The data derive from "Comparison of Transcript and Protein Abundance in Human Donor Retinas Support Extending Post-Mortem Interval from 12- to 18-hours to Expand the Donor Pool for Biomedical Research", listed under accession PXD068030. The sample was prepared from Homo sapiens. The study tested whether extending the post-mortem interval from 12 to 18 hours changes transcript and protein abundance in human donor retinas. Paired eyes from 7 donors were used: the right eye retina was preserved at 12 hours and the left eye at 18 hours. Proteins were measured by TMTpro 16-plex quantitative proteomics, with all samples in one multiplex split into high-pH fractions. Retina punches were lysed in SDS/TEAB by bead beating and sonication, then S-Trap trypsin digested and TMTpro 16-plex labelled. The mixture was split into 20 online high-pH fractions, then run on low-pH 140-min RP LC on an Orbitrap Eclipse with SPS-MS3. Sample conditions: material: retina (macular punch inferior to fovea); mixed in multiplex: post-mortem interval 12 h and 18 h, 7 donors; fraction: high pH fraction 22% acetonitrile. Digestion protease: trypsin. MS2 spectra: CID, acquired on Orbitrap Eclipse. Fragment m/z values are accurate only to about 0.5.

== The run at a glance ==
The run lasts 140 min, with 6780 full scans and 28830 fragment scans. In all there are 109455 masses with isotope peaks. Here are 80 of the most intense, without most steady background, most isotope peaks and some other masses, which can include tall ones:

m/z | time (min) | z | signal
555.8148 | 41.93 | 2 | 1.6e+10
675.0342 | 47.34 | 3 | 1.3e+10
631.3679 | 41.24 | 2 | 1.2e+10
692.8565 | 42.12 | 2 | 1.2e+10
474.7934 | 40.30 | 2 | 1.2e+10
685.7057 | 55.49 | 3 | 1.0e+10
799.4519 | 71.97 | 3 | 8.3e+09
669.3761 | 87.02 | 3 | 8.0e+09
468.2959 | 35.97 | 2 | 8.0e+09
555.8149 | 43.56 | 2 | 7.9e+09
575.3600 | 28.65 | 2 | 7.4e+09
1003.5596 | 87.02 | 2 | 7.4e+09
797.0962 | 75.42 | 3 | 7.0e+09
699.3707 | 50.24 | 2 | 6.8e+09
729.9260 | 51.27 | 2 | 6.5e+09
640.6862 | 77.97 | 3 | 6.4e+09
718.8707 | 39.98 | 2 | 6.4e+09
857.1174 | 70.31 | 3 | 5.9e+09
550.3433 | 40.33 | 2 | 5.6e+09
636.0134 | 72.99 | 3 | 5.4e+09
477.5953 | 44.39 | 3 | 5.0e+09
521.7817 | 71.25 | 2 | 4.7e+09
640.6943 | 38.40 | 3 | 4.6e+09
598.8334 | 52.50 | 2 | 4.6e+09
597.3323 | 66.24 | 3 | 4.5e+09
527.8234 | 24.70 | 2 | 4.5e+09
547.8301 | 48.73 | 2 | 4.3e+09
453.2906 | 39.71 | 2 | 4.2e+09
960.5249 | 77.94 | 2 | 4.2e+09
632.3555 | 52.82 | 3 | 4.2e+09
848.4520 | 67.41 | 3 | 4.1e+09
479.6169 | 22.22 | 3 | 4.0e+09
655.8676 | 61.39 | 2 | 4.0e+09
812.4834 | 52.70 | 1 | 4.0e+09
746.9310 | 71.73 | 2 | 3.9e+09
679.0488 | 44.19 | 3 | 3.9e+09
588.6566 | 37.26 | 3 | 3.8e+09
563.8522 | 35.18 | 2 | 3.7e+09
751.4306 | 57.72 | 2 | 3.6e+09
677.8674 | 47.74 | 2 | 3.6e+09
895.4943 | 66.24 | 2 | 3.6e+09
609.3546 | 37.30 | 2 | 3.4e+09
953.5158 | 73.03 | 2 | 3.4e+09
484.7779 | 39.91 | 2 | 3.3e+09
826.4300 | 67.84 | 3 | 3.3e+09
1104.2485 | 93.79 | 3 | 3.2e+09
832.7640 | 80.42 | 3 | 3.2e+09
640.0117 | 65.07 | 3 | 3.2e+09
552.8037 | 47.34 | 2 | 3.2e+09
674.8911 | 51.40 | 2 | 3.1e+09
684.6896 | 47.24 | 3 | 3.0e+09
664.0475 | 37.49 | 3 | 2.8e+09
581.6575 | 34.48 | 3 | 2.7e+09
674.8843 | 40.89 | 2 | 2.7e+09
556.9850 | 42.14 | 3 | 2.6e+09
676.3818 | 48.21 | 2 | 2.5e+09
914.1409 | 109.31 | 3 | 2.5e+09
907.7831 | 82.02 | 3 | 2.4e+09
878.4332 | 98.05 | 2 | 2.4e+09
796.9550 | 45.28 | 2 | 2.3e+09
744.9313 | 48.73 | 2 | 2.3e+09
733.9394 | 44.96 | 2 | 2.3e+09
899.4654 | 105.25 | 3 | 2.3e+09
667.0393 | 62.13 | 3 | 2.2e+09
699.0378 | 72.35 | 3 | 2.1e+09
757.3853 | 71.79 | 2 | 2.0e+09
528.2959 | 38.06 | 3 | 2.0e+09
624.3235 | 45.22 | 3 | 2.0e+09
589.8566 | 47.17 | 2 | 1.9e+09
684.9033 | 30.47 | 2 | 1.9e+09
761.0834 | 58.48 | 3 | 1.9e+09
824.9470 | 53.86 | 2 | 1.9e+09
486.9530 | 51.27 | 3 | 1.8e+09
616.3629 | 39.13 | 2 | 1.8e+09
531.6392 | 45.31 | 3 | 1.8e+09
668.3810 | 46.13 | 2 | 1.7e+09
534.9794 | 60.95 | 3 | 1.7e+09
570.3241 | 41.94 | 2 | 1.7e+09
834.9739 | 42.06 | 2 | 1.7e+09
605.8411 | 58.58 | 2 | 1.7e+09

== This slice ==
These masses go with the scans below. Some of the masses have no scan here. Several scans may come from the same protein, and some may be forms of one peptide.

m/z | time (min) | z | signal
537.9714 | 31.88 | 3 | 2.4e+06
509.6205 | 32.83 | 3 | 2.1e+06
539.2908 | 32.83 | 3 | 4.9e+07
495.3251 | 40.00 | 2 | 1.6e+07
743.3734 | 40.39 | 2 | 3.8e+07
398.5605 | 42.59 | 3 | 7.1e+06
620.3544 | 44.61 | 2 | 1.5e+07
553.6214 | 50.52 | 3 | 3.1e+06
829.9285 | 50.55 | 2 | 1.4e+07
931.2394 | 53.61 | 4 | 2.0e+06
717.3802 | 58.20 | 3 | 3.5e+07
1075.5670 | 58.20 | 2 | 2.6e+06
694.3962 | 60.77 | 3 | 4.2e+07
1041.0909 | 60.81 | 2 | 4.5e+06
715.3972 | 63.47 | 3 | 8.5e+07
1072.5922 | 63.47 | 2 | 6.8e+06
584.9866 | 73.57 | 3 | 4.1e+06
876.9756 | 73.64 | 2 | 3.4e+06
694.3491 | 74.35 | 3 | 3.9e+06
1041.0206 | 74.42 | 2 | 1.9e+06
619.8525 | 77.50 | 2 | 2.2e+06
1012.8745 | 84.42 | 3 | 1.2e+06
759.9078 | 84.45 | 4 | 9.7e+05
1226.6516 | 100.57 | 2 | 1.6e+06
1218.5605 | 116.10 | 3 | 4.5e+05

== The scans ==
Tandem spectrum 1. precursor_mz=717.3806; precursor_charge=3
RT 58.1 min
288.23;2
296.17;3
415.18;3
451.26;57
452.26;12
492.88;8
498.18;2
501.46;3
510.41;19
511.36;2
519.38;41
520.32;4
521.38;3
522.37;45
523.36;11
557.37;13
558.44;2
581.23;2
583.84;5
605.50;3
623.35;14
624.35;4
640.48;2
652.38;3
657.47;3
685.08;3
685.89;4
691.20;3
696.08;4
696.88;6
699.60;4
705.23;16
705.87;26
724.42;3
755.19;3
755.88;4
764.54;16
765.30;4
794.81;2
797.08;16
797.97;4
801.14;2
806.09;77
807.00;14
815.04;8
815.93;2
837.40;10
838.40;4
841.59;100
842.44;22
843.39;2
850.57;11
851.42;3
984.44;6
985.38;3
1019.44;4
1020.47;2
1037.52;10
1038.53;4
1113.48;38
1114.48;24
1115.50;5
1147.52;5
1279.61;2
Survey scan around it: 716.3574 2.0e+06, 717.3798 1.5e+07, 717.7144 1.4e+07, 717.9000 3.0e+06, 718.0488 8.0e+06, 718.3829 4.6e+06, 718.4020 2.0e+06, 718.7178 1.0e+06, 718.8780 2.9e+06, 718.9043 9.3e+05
Top candidate: (+304.21)-FEAGQFEPSETTAK(+304.21)
Estimated confidence: 0.99
Fragment ions:
y1: 451.26
b6^2: 492.88
y7-H2O^2: 510.41
y7^2: 519.38
y2: 522.37
y2 M+1: 523.36
b7^2: 557.37
b2: 581.23
y8^2: 583.84
y3: 623.35
b3: 652.38
y9^2: 657.47
y4: 724.42
b11^2: 764.54
b12-H2O^2: 806.09
b12^2: 815.04
b5: 837.40
b5 M+1: 838.40
b13-H2O^2: 841.59
b13^2: 850.57
b6: 984.44
b6 M+1: 985.38
y7: 1037.52
y7 M+1: 1038.53
b7: 1113.48
b7 M+1: 1114.48
b9-H2O: 1279.61

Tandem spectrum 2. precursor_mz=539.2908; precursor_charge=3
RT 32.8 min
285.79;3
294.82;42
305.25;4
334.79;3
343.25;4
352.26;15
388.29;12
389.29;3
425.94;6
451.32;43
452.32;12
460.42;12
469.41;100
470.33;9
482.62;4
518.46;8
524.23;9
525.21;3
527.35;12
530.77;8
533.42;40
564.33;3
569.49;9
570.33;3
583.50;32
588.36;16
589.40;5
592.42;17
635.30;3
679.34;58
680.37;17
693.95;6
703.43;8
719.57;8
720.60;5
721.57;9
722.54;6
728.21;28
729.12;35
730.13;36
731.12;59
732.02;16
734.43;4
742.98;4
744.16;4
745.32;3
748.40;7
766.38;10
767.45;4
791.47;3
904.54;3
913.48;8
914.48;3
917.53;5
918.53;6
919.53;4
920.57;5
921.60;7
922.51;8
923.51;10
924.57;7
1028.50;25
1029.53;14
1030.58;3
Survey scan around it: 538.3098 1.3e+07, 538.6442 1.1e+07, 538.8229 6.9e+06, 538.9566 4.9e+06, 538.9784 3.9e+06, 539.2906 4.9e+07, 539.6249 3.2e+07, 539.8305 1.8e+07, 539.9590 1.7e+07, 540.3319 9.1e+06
Top candidate: (+304.21)-SATDSFDHK(+304.21)
Estimated confidence: 0.99
Fragment ions:
y2^2: 294.82
y3^2: 352.26
y4^2: 425.94
y1: 451.32
y1 M+1: 452.32
y5-H2O^2: 460.42
y5^2: 469.41
prec-H2O^3: 533.42
b3: 564.33
b8^2: 583.50
y2: 588.36
y2 M+1: 589.40
b4: 679.34
b4 M+1: 680.37
y3: 703.43
b5-H2O: 748.40
b5: 766.38
b5 M+1: 767.45
b6: 913.48
b6 M+1: 914.48
b7: 1028.50
b7 M+1: 1029.53

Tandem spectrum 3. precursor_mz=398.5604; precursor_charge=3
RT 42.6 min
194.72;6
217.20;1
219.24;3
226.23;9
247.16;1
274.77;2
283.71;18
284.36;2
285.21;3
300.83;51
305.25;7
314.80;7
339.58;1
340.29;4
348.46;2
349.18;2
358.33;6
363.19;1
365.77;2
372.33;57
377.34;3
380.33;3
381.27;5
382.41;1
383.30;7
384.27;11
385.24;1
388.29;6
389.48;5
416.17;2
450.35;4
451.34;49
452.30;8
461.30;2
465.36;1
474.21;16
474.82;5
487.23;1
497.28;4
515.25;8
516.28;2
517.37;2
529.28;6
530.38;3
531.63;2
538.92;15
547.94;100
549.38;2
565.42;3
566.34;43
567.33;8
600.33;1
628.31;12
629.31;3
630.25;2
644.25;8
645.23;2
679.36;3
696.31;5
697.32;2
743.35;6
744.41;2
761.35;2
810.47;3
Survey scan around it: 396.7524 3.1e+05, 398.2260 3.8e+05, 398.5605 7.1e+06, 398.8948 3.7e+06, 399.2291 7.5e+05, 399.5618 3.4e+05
Top candidate: VFHMLDK(+304.21)
Estimated confidence: 0.99
Fragment ions:
a2: 219.24
y1^2: 226.23
y2^2: 283.71
b5^2: 314.80
b6^2: 372.33
b3: 384.27
b3 M+1: 385.24
y1: 451.34
y1 M+1: 452.30
y5^2: 474.21
b4-H2O: 497.28
b4: 515.25
b4 M+1: 516.28
y6-H2O^2: 538.92
y6^2: 547.94
y2: 566.34
y2 M+1: 567.33
b5: 628.31
b5 M+1: 629.31
y3: 679.36
b6: 743.35
b6 M+1: 744.41
y4: 810.47

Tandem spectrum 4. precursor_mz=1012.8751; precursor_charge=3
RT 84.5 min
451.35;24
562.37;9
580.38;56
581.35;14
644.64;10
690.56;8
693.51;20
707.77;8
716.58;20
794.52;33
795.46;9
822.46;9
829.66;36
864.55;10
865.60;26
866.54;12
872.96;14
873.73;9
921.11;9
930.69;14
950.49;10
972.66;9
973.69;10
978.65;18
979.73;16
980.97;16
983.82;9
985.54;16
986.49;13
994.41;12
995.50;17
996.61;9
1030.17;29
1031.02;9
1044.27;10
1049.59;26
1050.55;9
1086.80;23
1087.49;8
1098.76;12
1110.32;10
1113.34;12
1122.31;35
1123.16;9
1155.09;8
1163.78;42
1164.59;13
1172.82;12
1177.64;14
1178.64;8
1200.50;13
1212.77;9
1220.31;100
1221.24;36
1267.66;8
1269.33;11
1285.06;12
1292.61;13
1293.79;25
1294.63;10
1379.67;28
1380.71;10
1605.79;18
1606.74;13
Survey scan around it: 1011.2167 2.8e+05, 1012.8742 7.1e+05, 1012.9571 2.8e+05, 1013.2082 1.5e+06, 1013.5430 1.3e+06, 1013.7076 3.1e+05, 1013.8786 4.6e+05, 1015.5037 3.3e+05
Top candidate: (+304.21)-EQM(+15.99)IQVQDSPEPDQLLATLEK(+304.21)
Estimated confidence: 0.99
Fragment ions:
y1: 451.35
b2: 562.37
y2: 580.38
y2 M+1: 581.35
y3: 693.51
y10^2: 716.58
y4: 794.52
y4 M+1: 795.46
b4: 822.46
y12^2: 829.66
y5: 865.60
y5 M+1: 866.54
y13^2: 872.96
y14^2: 930.69
b5: 950.49
b14^2: 973.69
y6: 978.65
y15^2: 994.41
b15^2: 1030.17
y16^2: 1044.27
b6: 1049.59
b6 M+1: 1050.55
b16^2: 1086.80
b17^2: 1122.31
b18-H2O^2: 1163.78
b18^2: 1172.82
b7: 1177.64
b7 M+1: 1178.64
b19-H2O^2: 1220.31
b8: 1292.61
b9: 1379.67
b9 M+1: 1380.71
b11: 1605.79
b11 M+1: 1606.74

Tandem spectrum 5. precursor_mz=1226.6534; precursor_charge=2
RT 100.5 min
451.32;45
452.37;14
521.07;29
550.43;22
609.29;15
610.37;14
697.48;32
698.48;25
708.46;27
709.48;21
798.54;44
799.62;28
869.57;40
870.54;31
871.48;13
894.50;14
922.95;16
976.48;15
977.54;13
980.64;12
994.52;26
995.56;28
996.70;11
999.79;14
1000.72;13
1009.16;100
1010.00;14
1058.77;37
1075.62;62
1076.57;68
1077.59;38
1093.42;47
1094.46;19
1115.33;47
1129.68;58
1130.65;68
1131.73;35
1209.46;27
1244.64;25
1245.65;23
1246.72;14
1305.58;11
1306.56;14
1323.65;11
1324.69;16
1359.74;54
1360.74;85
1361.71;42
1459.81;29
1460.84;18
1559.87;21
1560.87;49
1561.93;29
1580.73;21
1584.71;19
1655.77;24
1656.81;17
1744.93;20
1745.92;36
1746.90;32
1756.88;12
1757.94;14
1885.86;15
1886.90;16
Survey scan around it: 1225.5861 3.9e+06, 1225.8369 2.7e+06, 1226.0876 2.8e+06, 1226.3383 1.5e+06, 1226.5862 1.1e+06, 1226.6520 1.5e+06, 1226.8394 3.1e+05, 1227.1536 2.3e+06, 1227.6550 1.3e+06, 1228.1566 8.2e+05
Top candidate: no confident match

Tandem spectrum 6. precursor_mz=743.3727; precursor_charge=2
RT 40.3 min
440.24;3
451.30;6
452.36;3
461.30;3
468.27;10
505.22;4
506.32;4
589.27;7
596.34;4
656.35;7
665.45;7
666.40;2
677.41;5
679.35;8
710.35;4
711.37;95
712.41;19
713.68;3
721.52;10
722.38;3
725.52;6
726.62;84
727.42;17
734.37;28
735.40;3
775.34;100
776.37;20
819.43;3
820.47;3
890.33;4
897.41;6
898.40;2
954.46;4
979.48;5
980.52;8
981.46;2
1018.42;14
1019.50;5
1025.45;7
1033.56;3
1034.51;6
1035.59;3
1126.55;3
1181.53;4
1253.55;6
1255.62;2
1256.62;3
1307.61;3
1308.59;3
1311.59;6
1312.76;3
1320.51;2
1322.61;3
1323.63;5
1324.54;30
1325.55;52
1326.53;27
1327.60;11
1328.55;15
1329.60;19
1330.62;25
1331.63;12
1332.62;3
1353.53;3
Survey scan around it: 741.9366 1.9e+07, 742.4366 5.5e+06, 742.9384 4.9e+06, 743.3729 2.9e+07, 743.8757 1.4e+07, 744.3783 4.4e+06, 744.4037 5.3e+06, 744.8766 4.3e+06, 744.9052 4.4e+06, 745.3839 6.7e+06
Top candidate: (+304.21)-YQDWGATNAR
Estimated confidence: 0.99
Fragment ions:
a1: 440.24
y4: 461.30
b1: 468.27
y6: 589.27
b2: 596.34
b3: 711.37
b3 M+1: 712.41
prec-H2O^2: 734.37
y7: 775.34
y7 M+1: 776.37
y8: 890.33
b4: 897.41
b4 M+1: 898.40
b5: 954.46
y9: 1018.42
y9 M+1: 1019.50
b6: 1025.45
b7: 1126.55
b9: 1311.59
b9 M+1: 1312.76

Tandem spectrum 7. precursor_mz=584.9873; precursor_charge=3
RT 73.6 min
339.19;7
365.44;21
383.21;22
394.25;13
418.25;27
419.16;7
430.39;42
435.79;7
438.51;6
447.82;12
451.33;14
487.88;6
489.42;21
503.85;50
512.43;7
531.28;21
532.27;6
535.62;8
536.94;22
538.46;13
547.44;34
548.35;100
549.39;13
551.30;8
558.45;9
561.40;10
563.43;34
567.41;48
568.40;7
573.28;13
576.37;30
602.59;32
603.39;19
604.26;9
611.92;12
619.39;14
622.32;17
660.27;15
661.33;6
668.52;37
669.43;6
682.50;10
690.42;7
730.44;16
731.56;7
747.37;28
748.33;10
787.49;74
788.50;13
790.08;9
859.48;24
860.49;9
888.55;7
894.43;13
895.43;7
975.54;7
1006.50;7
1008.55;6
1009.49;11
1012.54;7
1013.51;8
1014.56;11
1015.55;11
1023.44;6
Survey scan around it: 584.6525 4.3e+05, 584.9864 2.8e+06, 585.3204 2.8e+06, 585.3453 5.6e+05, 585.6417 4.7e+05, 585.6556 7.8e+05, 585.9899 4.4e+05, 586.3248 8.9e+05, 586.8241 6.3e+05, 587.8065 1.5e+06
Top candidate: (+304.21)-LALQEFSELNER
Estimated confidence: 0.99
Fragment ions:
b1 or y3: 418.25
b5^2: 430.39
y7^2: 447.82
b2: 489.42
b6^2: 503.85
y8^2: 512.43
y4: 531.28
y4 M+1: 532.27
b7-H2O^2: 538.46
b7^2: 547.44
y9-H2O^2: 567.41
y9^2: 576.37
b8^2: 611.92
y5: 660.27
y5 M+1: 661.33
y11^2 or b9^2: 668.52
b4: 730.44
b4 M+1: 731.56
y6: 747.37
y6 M+1: 748.33
b11^2: 790.08
b5: 859.48
b5 M+1: 860.49
y7: 894.43
y7 M+1: 895.43
y8: 1023.44

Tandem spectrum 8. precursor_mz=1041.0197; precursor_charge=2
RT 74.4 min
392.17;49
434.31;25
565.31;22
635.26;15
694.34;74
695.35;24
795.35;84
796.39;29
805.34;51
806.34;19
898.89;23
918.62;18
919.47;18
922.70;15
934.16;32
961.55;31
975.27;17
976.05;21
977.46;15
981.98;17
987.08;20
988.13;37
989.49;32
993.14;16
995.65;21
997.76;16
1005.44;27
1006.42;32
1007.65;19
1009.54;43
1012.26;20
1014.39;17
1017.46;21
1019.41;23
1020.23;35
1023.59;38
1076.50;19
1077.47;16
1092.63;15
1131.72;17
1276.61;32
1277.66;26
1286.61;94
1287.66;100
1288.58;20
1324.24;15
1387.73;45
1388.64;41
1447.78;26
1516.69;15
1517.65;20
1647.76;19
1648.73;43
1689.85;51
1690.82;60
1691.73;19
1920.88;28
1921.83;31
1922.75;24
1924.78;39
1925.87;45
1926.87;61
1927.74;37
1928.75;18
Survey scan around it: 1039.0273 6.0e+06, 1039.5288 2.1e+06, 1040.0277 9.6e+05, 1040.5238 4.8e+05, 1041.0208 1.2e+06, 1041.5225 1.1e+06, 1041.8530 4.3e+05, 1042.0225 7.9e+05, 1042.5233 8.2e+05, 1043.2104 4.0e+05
Top candidate: (+304.21)-EMETPLSALGIQDGC(+57.02)R
Estimated confidence: 0.99
Fragment ions:
y3: 392.17
b1: 434.31
b2: 565.31
y5: 635.26
b3: 694.34
b3 M+1: 695.35
b4: 795.35
b4 M+1: 796.39
y7: 805.34
y7 M+1: 806.34
y8: 918.62
a6: 977.46
y9: 989.49
b6: 1005.44
y10: 1076.50
y10 M+1: 1077.47
b7: 1092.63
b9: 1276.61
b9 M+1: 1277.66
y12: 1286.61
y13: 1387.73
y13 M+1: 1388.64
y14: 1516.69
y15: 1647.76
b13: 1689.85
b13 M+1: 1690.82

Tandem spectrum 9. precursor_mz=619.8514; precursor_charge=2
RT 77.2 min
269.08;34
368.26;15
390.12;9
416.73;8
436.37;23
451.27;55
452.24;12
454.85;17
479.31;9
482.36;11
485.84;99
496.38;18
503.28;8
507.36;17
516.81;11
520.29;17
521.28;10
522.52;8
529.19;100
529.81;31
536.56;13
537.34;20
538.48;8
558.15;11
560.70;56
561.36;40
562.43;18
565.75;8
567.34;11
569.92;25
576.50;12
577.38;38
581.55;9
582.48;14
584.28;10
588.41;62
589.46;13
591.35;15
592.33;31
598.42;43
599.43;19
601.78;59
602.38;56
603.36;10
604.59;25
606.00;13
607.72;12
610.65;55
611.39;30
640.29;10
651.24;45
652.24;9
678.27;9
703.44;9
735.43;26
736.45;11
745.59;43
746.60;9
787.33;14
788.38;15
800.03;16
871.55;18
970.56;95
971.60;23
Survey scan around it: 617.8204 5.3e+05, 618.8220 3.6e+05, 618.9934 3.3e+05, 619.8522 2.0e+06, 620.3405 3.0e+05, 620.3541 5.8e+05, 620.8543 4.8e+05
Top candidate: (+304.21)-LGIPDAVSY
Estimated confidence: 0.95
Fragment ions:
y2: 269.08
y3: 368.26
b3: 588.41
b3 M+1: 589.46
prec-H2O^2: 610.65
y6: 651.24
y6 M+1: 652.24
b6: 871.55
b7: 970.56
b7 M+1: 971.60

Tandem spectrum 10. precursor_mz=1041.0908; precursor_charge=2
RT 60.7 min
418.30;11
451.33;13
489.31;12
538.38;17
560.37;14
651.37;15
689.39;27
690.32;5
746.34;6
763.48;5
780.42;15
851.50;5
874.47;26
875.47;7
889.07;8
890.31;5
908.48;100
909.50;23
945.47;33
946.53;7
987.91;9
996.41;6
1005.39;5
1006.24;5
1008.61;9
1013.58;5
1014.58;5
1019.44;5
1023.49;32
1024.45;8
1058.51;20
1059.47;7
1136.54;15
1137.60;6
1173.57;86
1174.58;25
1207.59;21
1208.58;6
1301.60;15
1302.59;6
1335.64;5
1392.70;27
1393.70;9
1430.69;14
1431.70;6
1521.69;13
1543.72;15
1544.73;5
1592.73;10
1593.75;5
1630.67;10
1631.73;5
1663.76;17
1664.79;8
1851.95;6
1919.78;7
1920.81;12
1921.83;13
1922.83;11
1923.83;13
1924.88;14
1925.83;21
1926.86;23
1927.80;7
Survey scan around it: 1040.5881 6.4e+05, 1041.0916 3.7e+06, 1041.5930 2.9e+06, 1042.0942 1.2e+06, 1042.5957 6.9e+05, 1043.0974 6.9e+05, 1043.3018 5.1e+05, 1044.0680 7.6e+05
Top candidate: (+304.21)-LAAEGQAIDGAELSK(+304.21)
Estimated confidence: 0.99
Fragment ions:
b1: 418.30
y1: 451.33
b2: 489.31
y2: 538.38
b3: 560.37
y3: 651.37
b4: 689.39
b4 M+1: 690.32
b5: 746.34
y4-NH3: 763.48
y4: 780.42
y5: 851.50
b6: 874.47
b6 M+1: 875.47
y6: 908.48
y6 M+1: 909.50
b7: 945.47
b7 M+1: 946.53
y7-H2O: 1005.39
y7: 1023.49
y7 M+1: 1024.45
b8: 1058.51
b8 M+1: 1059.47
y8: 1136.54
y8 M+1: 1137.60
b9: 1173.57
b9 M+1: 1174.58
y9: 1207.59
y9 M+1: 1208.58
b11: 1301.60
b11 M+1: 1302.59
y10: 1335.64
y11: 1392.70
y11 M+1: 1393.70
b12: 1430.69
b12 M+1: 1431.70
y12: 1521.69
b13: 1543.72
b13 M+1: 1544.73
y13: 1592.73
y13 M+1: 1593.75
b14: 1630.67
b14 M+1: 1631.73
y14: 1663.76
y14 M+1: 1664.79

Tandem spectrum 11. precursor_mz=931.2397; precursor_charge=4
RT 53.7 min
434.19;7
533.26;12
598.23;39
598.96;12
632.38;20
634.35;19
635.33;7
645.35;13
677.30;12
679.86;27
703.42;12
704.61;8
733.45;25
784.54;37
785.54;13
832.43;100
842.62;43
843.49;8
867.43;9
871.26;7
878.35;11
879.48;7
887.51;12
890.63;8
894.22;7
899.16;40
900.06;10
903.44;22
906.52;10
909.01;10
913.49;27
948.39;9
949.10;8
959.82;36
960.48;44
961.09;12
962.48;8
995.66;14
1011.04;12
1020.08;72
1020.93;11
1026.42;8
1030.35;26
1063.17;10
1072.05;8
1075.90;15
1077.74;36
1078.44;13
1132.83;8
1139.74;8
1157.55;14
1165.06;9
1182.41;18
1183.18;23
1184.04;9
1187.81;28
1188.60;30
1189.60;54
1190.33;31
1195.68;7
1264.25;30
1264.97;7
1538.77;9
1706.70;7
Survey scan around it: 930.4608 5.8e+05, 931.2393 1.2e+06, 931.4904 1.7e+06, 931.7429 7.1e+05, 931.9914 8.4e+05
Top candidate: (+304.21)-K(+304.21)TGQGDYPLN(+0.98)NELDK(+304.21)EQEDVASTTR
Estimated confidence: 0.90
Fragment ions:
b6^2: 598.23
y6: 634.35
y6 M+1: 635.33
b7^2: 679.86
y11^2: 784.54
y8: 878.35
y8 M+1: 879.48
b16^3: 906.52
b17^3: 949.10
y23^3: 962.48
a4: 995.66
y15-H2O^2: 1011.04
y15^2: 1020.08
b19^3: 1030.35
y16^2: 1077.74
b14^2: 1078.44
y18^2: 1182.41
b6: 1195.68
y19^2: 1264.25

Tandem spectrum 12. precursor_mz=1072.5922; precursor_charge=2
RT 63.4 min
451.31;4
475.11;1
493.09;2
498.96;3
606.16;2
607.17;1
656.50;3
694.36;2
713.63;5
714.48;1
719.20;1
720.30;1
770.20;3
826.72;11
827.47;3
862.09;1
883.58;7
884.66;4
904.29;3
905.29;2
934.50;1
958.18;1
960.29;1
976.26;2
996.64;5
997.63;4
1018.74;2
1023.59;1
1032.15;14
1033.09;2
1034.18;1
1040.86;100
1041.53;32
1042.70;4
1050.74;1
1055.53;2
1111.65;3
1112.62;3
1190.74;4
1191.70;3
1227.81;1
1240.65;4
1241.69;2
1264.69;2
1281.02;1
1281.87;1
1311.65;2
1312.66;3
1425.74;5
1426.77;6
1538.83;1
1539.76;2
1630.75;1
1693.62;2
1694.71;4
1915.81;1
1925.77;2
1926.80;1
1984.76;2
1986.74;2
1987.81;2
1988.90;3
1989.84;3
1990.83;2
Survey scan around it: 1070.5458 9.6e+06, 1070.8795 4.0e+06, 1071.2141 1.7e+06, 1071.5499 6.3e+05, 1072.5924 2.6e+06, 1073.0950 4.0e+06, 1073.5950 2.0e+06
Top candidate: (+42.01)-SM(+15.99)TDLLNAEDIK(+304.21)K(+304.21)
Estimated confidence: 0.99
Fragment ions:
y1: 451.31
b4-H2O: 475.11
b4: 493.09
b5: 606.16
y6^2: 656.50
y7^2: 713.63
y8^2: 770.20
y9^2: 826.72
y2: 883.58
y2 M+1: 884.66
b8: 904.29
b8 M+1: 905.29
y3: 996.64
y4: 1111.65
y4 M+1: 1112.62
y5: 1240.65
y5 M+1: 1241.69
y6: 1311.65
y7: 1425.74

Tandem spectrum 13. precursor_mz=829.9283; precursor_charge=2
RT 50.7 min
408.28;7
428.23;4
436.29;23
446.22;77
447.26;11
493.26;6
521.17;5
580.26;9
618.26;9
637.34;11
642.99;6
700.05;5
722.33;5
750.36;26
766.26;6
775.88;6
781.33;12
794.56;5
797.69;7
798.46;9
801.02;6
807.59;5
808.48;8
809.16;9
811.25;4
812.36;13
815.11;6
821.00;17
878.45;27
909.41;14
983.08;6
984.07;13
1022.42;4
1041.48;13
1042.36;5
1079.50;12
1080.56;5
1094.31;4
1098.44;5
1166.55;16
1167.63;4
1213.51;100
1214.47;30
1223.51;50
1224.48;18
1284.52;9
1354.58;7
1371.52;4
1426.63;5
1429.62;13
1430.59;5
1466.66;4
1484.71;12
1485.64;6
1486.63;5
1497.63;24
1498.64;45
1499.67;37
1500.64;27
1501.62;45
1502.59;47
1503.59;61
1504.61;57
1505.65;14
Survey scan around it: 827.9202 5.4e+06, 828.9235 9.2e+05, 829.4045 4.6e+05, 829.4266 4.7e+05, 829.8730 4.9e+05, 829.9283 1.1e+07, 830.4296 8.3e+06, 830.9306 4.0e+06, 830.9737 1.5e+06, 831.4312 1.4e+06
Top candidate: (+304.21)-MGSGIQYGDASLR
Estimated confidence: 0.99
Fragment ions:
a1: 408.28
y4-H2O: 428.23
b1: 436.29
y4: 446.22
y4 M+1: 447.26
b2: 493.26
b3: 580.26
y6: 618.26
b4: 637.34
a5: 722.33
b5: 750.36
y7: 781.33
prec-H2O^2: 821.00
b6: 878.45
y8: 909.41
y9: 1022.42
b7: 1041.48
b7 M+1: 1042.36
y10: 1079.50
b8: 1098.44
y11: 1166.55
y11 M+1: 1167.63
b9: 1213.51
b9 M+1: 1214.47
y12: 1223.51
y12 M+1: 1224.48
b10: 1284.52
b11-NH3: 1354.58
b11: 1371.52
b12-H2O: 1466.66
b12: 1484.71
b12 M+1: 1485.64

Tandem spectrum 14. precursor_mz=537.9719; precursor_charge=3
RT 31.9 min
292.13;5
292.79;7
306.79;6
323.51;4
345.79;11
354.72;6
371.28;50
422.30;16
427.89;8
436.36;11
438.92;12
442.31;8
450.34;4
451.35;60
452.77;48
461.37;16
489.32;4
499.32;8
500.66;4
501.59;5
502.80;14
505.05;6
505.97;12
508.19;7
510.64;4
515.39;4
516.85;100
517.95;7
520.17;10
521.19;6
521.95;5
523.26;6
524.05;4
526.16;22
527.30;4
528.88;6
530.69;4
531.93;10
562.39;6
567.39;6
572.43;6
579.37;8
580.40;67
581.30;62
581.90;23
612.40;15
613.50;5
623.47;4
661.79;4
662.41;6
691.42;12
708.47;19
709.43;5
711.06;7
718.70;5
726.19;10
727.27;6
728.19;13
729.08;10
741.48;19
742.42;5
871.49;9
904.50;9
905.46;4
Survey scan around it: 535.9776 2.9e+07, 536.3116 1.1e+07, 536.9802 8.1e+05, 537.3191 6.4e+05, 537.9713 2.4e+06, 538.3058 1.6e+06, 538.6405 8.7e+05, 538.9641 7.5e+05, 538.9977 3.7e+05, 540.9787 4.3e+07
Top candidate: (+304.21)-HGIEYQEK(+304.21)
Estimated confidence: 0.99
Fragment ions:
b4^2: 371.28
y4^2: 436.36
b1: 442.31
y1: 451.35
b5^2: 452.77
b2: 499.32
b6^2: 516.85
y2-H2O: 562.39
y2: 580.40
b3: 612.40
b3 M+1: 613.50
y3-NH3: 691.42
y3: 708.47
y3 M+1: 709.43
b4: 741.48
b4 M+1: 742.42
y4: 871.49
b5: 904.50
b5 M+1: 905.46

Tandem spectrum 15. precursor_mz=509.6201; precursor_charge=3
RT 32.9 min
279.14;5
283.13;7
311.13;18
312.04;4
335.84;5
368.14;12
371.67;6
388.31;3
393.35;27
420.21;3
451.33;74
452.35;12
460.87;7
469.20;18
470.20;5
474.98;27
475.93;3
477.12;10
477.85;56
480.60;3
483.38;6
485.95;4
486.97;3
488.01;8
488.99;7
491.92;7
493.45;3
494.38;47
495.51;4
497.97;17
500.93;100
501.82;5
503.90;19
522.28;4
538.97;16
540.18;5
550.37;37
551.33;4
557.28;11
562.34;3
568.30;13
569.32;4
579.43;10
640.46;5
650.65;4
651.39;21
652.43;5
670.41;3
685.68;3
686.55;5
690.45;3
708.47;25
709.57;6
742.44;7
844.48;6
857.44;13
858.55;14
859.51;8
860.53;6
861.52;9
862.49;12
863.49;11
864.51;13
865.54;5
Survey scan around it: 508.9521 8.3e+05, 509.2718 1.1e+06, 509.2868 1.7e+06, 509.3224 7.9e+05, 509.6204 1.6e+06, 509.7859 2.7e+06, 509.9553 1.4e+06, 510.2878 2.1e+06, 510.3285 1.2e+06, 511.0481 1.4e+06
Top candidate: (+304.21)-DHIDYQK(+304.21)
Estimated confidence: 0.99
Fragment ions:
b4^2: 393.35
b1: 420.21
y1: 451.33
y1 M+1: 452.35
b5^2: 474.98
y5^2: 485.95
prec-H2O^3: 503.90
b6^2: 538.97
b2: 557.28
y2: 579.43
b3: 670.41
y3: 742.44
y4: 857.44

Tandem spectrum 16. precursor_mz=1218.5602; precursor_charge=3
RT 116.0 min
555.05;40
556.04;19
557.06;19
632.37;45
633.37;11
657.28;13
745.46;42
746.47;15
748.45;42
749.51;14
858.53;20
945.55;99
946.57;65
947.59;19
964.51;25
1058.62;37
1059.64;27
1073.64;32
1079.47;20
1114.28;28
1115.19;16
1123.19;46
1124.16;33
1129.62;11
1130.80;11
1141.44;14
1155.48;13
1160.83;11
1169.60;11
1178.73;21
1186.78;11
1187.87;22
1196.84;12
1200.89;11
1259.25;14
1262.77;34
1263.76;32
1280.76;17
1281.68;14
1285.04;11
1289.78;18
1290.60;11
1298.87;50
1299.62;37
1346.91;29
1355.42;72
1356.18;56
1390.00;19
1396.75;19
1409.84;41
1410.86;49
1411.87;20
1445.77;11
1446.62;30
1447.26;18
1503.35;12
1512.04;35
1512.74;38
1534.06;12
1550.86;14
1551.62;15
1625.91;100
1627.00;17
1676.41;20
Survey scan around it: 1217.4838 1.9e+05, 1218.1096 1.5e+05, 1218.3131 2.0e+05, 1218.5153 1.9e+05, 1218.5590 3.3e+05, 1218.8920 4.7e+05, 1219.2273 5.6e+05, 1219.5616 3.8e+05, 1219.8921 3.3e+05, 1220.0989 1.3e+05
Top candidate: (+304.21)-QTDVSEDSNDDM(+15.99)DEDEVFGFISLLNLTER
Estimated confidence: 0.90
Fragment ions:
y5: 632.37
y5 M+1: 633.37
y6: 745.46
y6 M+1: 746.47
b4: 748.45
b4 M+1: 749.51
y7: 858.53
y8: 945.55
y8 M+1: 946.57
b6: 964.51
y9: 1058.62
y9 M+1: 1059.64
b16^2: 1073.64
b7: 1079.47
b17^2: 1123.19
y20-H2O^2: 1178.73
b18^2: 1196.84
y11: 1262.77
y11 M+1: 1263.76
b9: 1280.76
b9 M+1: 1281.68
b20-H2O^2: 1289.78
b20^2: 1298.87
b21^2: 1355.42
y12: 1409.84
y26^2: 1503.35
b24^2: 1512.04

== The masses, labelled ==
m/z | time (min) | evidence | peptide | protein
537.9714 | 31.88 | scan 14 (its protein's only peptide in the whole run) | (+304.21)-HGIEYQEK(+304.21) | FADS2 (rests on one peptide)
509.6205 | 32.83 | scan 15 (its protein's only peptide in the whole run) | (+304.21)-DHIDYQK(+304.21) | ZNF451 (rests on one peptide)
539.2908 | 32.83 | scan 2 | (+304.21)-SATDSFDHK(+304.21) | PVALB
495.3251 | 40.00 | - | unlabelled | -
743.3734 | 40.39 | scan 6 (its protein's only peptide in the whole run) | (+304.21)-YQDWGATNAR | CRYGD (rests on one peptide)
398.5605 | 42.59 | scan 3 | VFHMLDK(+304.21) | PVALB
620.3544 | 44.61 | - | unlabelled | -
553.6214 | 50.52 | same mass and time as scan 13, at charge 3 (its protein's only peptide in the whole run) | (+304.21)-MGSGIQYGDASLR | RAB4B (rests on one peptide)
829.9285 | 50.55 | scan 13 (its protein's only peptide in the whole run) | (+304.21)-MGSGIQYGDASLR | RAB4B (rests on one peptide)
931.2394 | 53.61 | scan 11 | (+304.21)-K(+304.21)TGQGDYPLN(+0.98)NELDK(+304.21)EQEDVASTTR | UFL1
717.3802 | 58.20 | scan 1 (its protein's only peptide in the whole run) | (+304.21)-FEAGQFEPSETTAK(+304.21) | COA6 (rests on one peptide)
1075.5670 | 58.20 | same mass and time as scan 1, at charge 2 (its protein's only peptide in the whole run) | (+304.21)-FEAGQFEPSETTAK(+304.21) | COA6 (rests on one peptide)
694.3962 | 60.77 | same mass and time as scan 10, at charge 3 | (+304.21)-LAAEGQAIDGAELSK(+304.21) | WDR37
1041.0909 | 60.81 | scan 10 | (+304.21)-LAAEGQAIDGAELSK(+304.21) | WDR37
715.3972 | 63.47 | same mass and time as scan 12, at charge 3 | (+42.01)-SM(+15.99)TDLLNAEDIK(+304.21)K(+304.21) | PVALB
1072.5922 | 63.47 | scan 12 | (+42.01)-SM(+15.99)TDLLNAEDIK(+304.21)K(+304.21) | PVALB
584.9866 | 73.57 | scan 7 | (+304.21)-LALQEFSELNER | CDC42BPB
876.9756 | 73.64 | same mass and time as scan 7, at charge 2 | (+304.21)-LALQEFSELNER | CDC42BPB
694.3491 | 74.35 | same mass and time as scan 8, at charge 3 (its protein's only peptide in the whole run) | (+304.21)-EMETPLSALGIQDGC(+57.02)R | BAG1 (rests on one peptide)
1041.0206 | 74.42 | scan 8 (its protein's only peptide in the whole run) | (+304.21)-EMETPLSALGIQDGC(+57.02)R | BAG1 (rests on one peptide)
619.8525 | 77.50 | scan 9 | (+304.21)-LGIPDAVSY | UFL1
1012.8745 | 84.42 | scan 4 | (+304.21)-EQM(+15.99)IQVQDSPEPDQLLATLEK(+304.21) | PPP6R1
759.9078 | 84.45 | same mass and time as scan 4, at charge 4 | (+304.21)-EQM(+15.99)IQVQDSPEPDQLLATLEK(+304.21) | PPP6R1
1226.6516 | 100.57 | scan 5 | unlabelled | -
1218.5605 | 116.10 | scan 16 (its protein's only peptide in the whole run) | (+304.21)-QTDVSEDSNDDM(+15.99)DEDEVFGFISLLNLTER | BCCIP (rests on one peptide)

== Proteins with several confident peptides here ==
- Scans 2, 3 and 12: 3 peptides of Parvalbumin alpha (PVALB, P20472). These scans cover residues 2-14, 20-28 and 47-53 of its 110 residues.
- Scans 9 and 11: 2 peptides of E3 UFM1-protein ligase 1 (UFL1, O94874). These scans cover residues 275-283 and 745-769 of its 794 residues.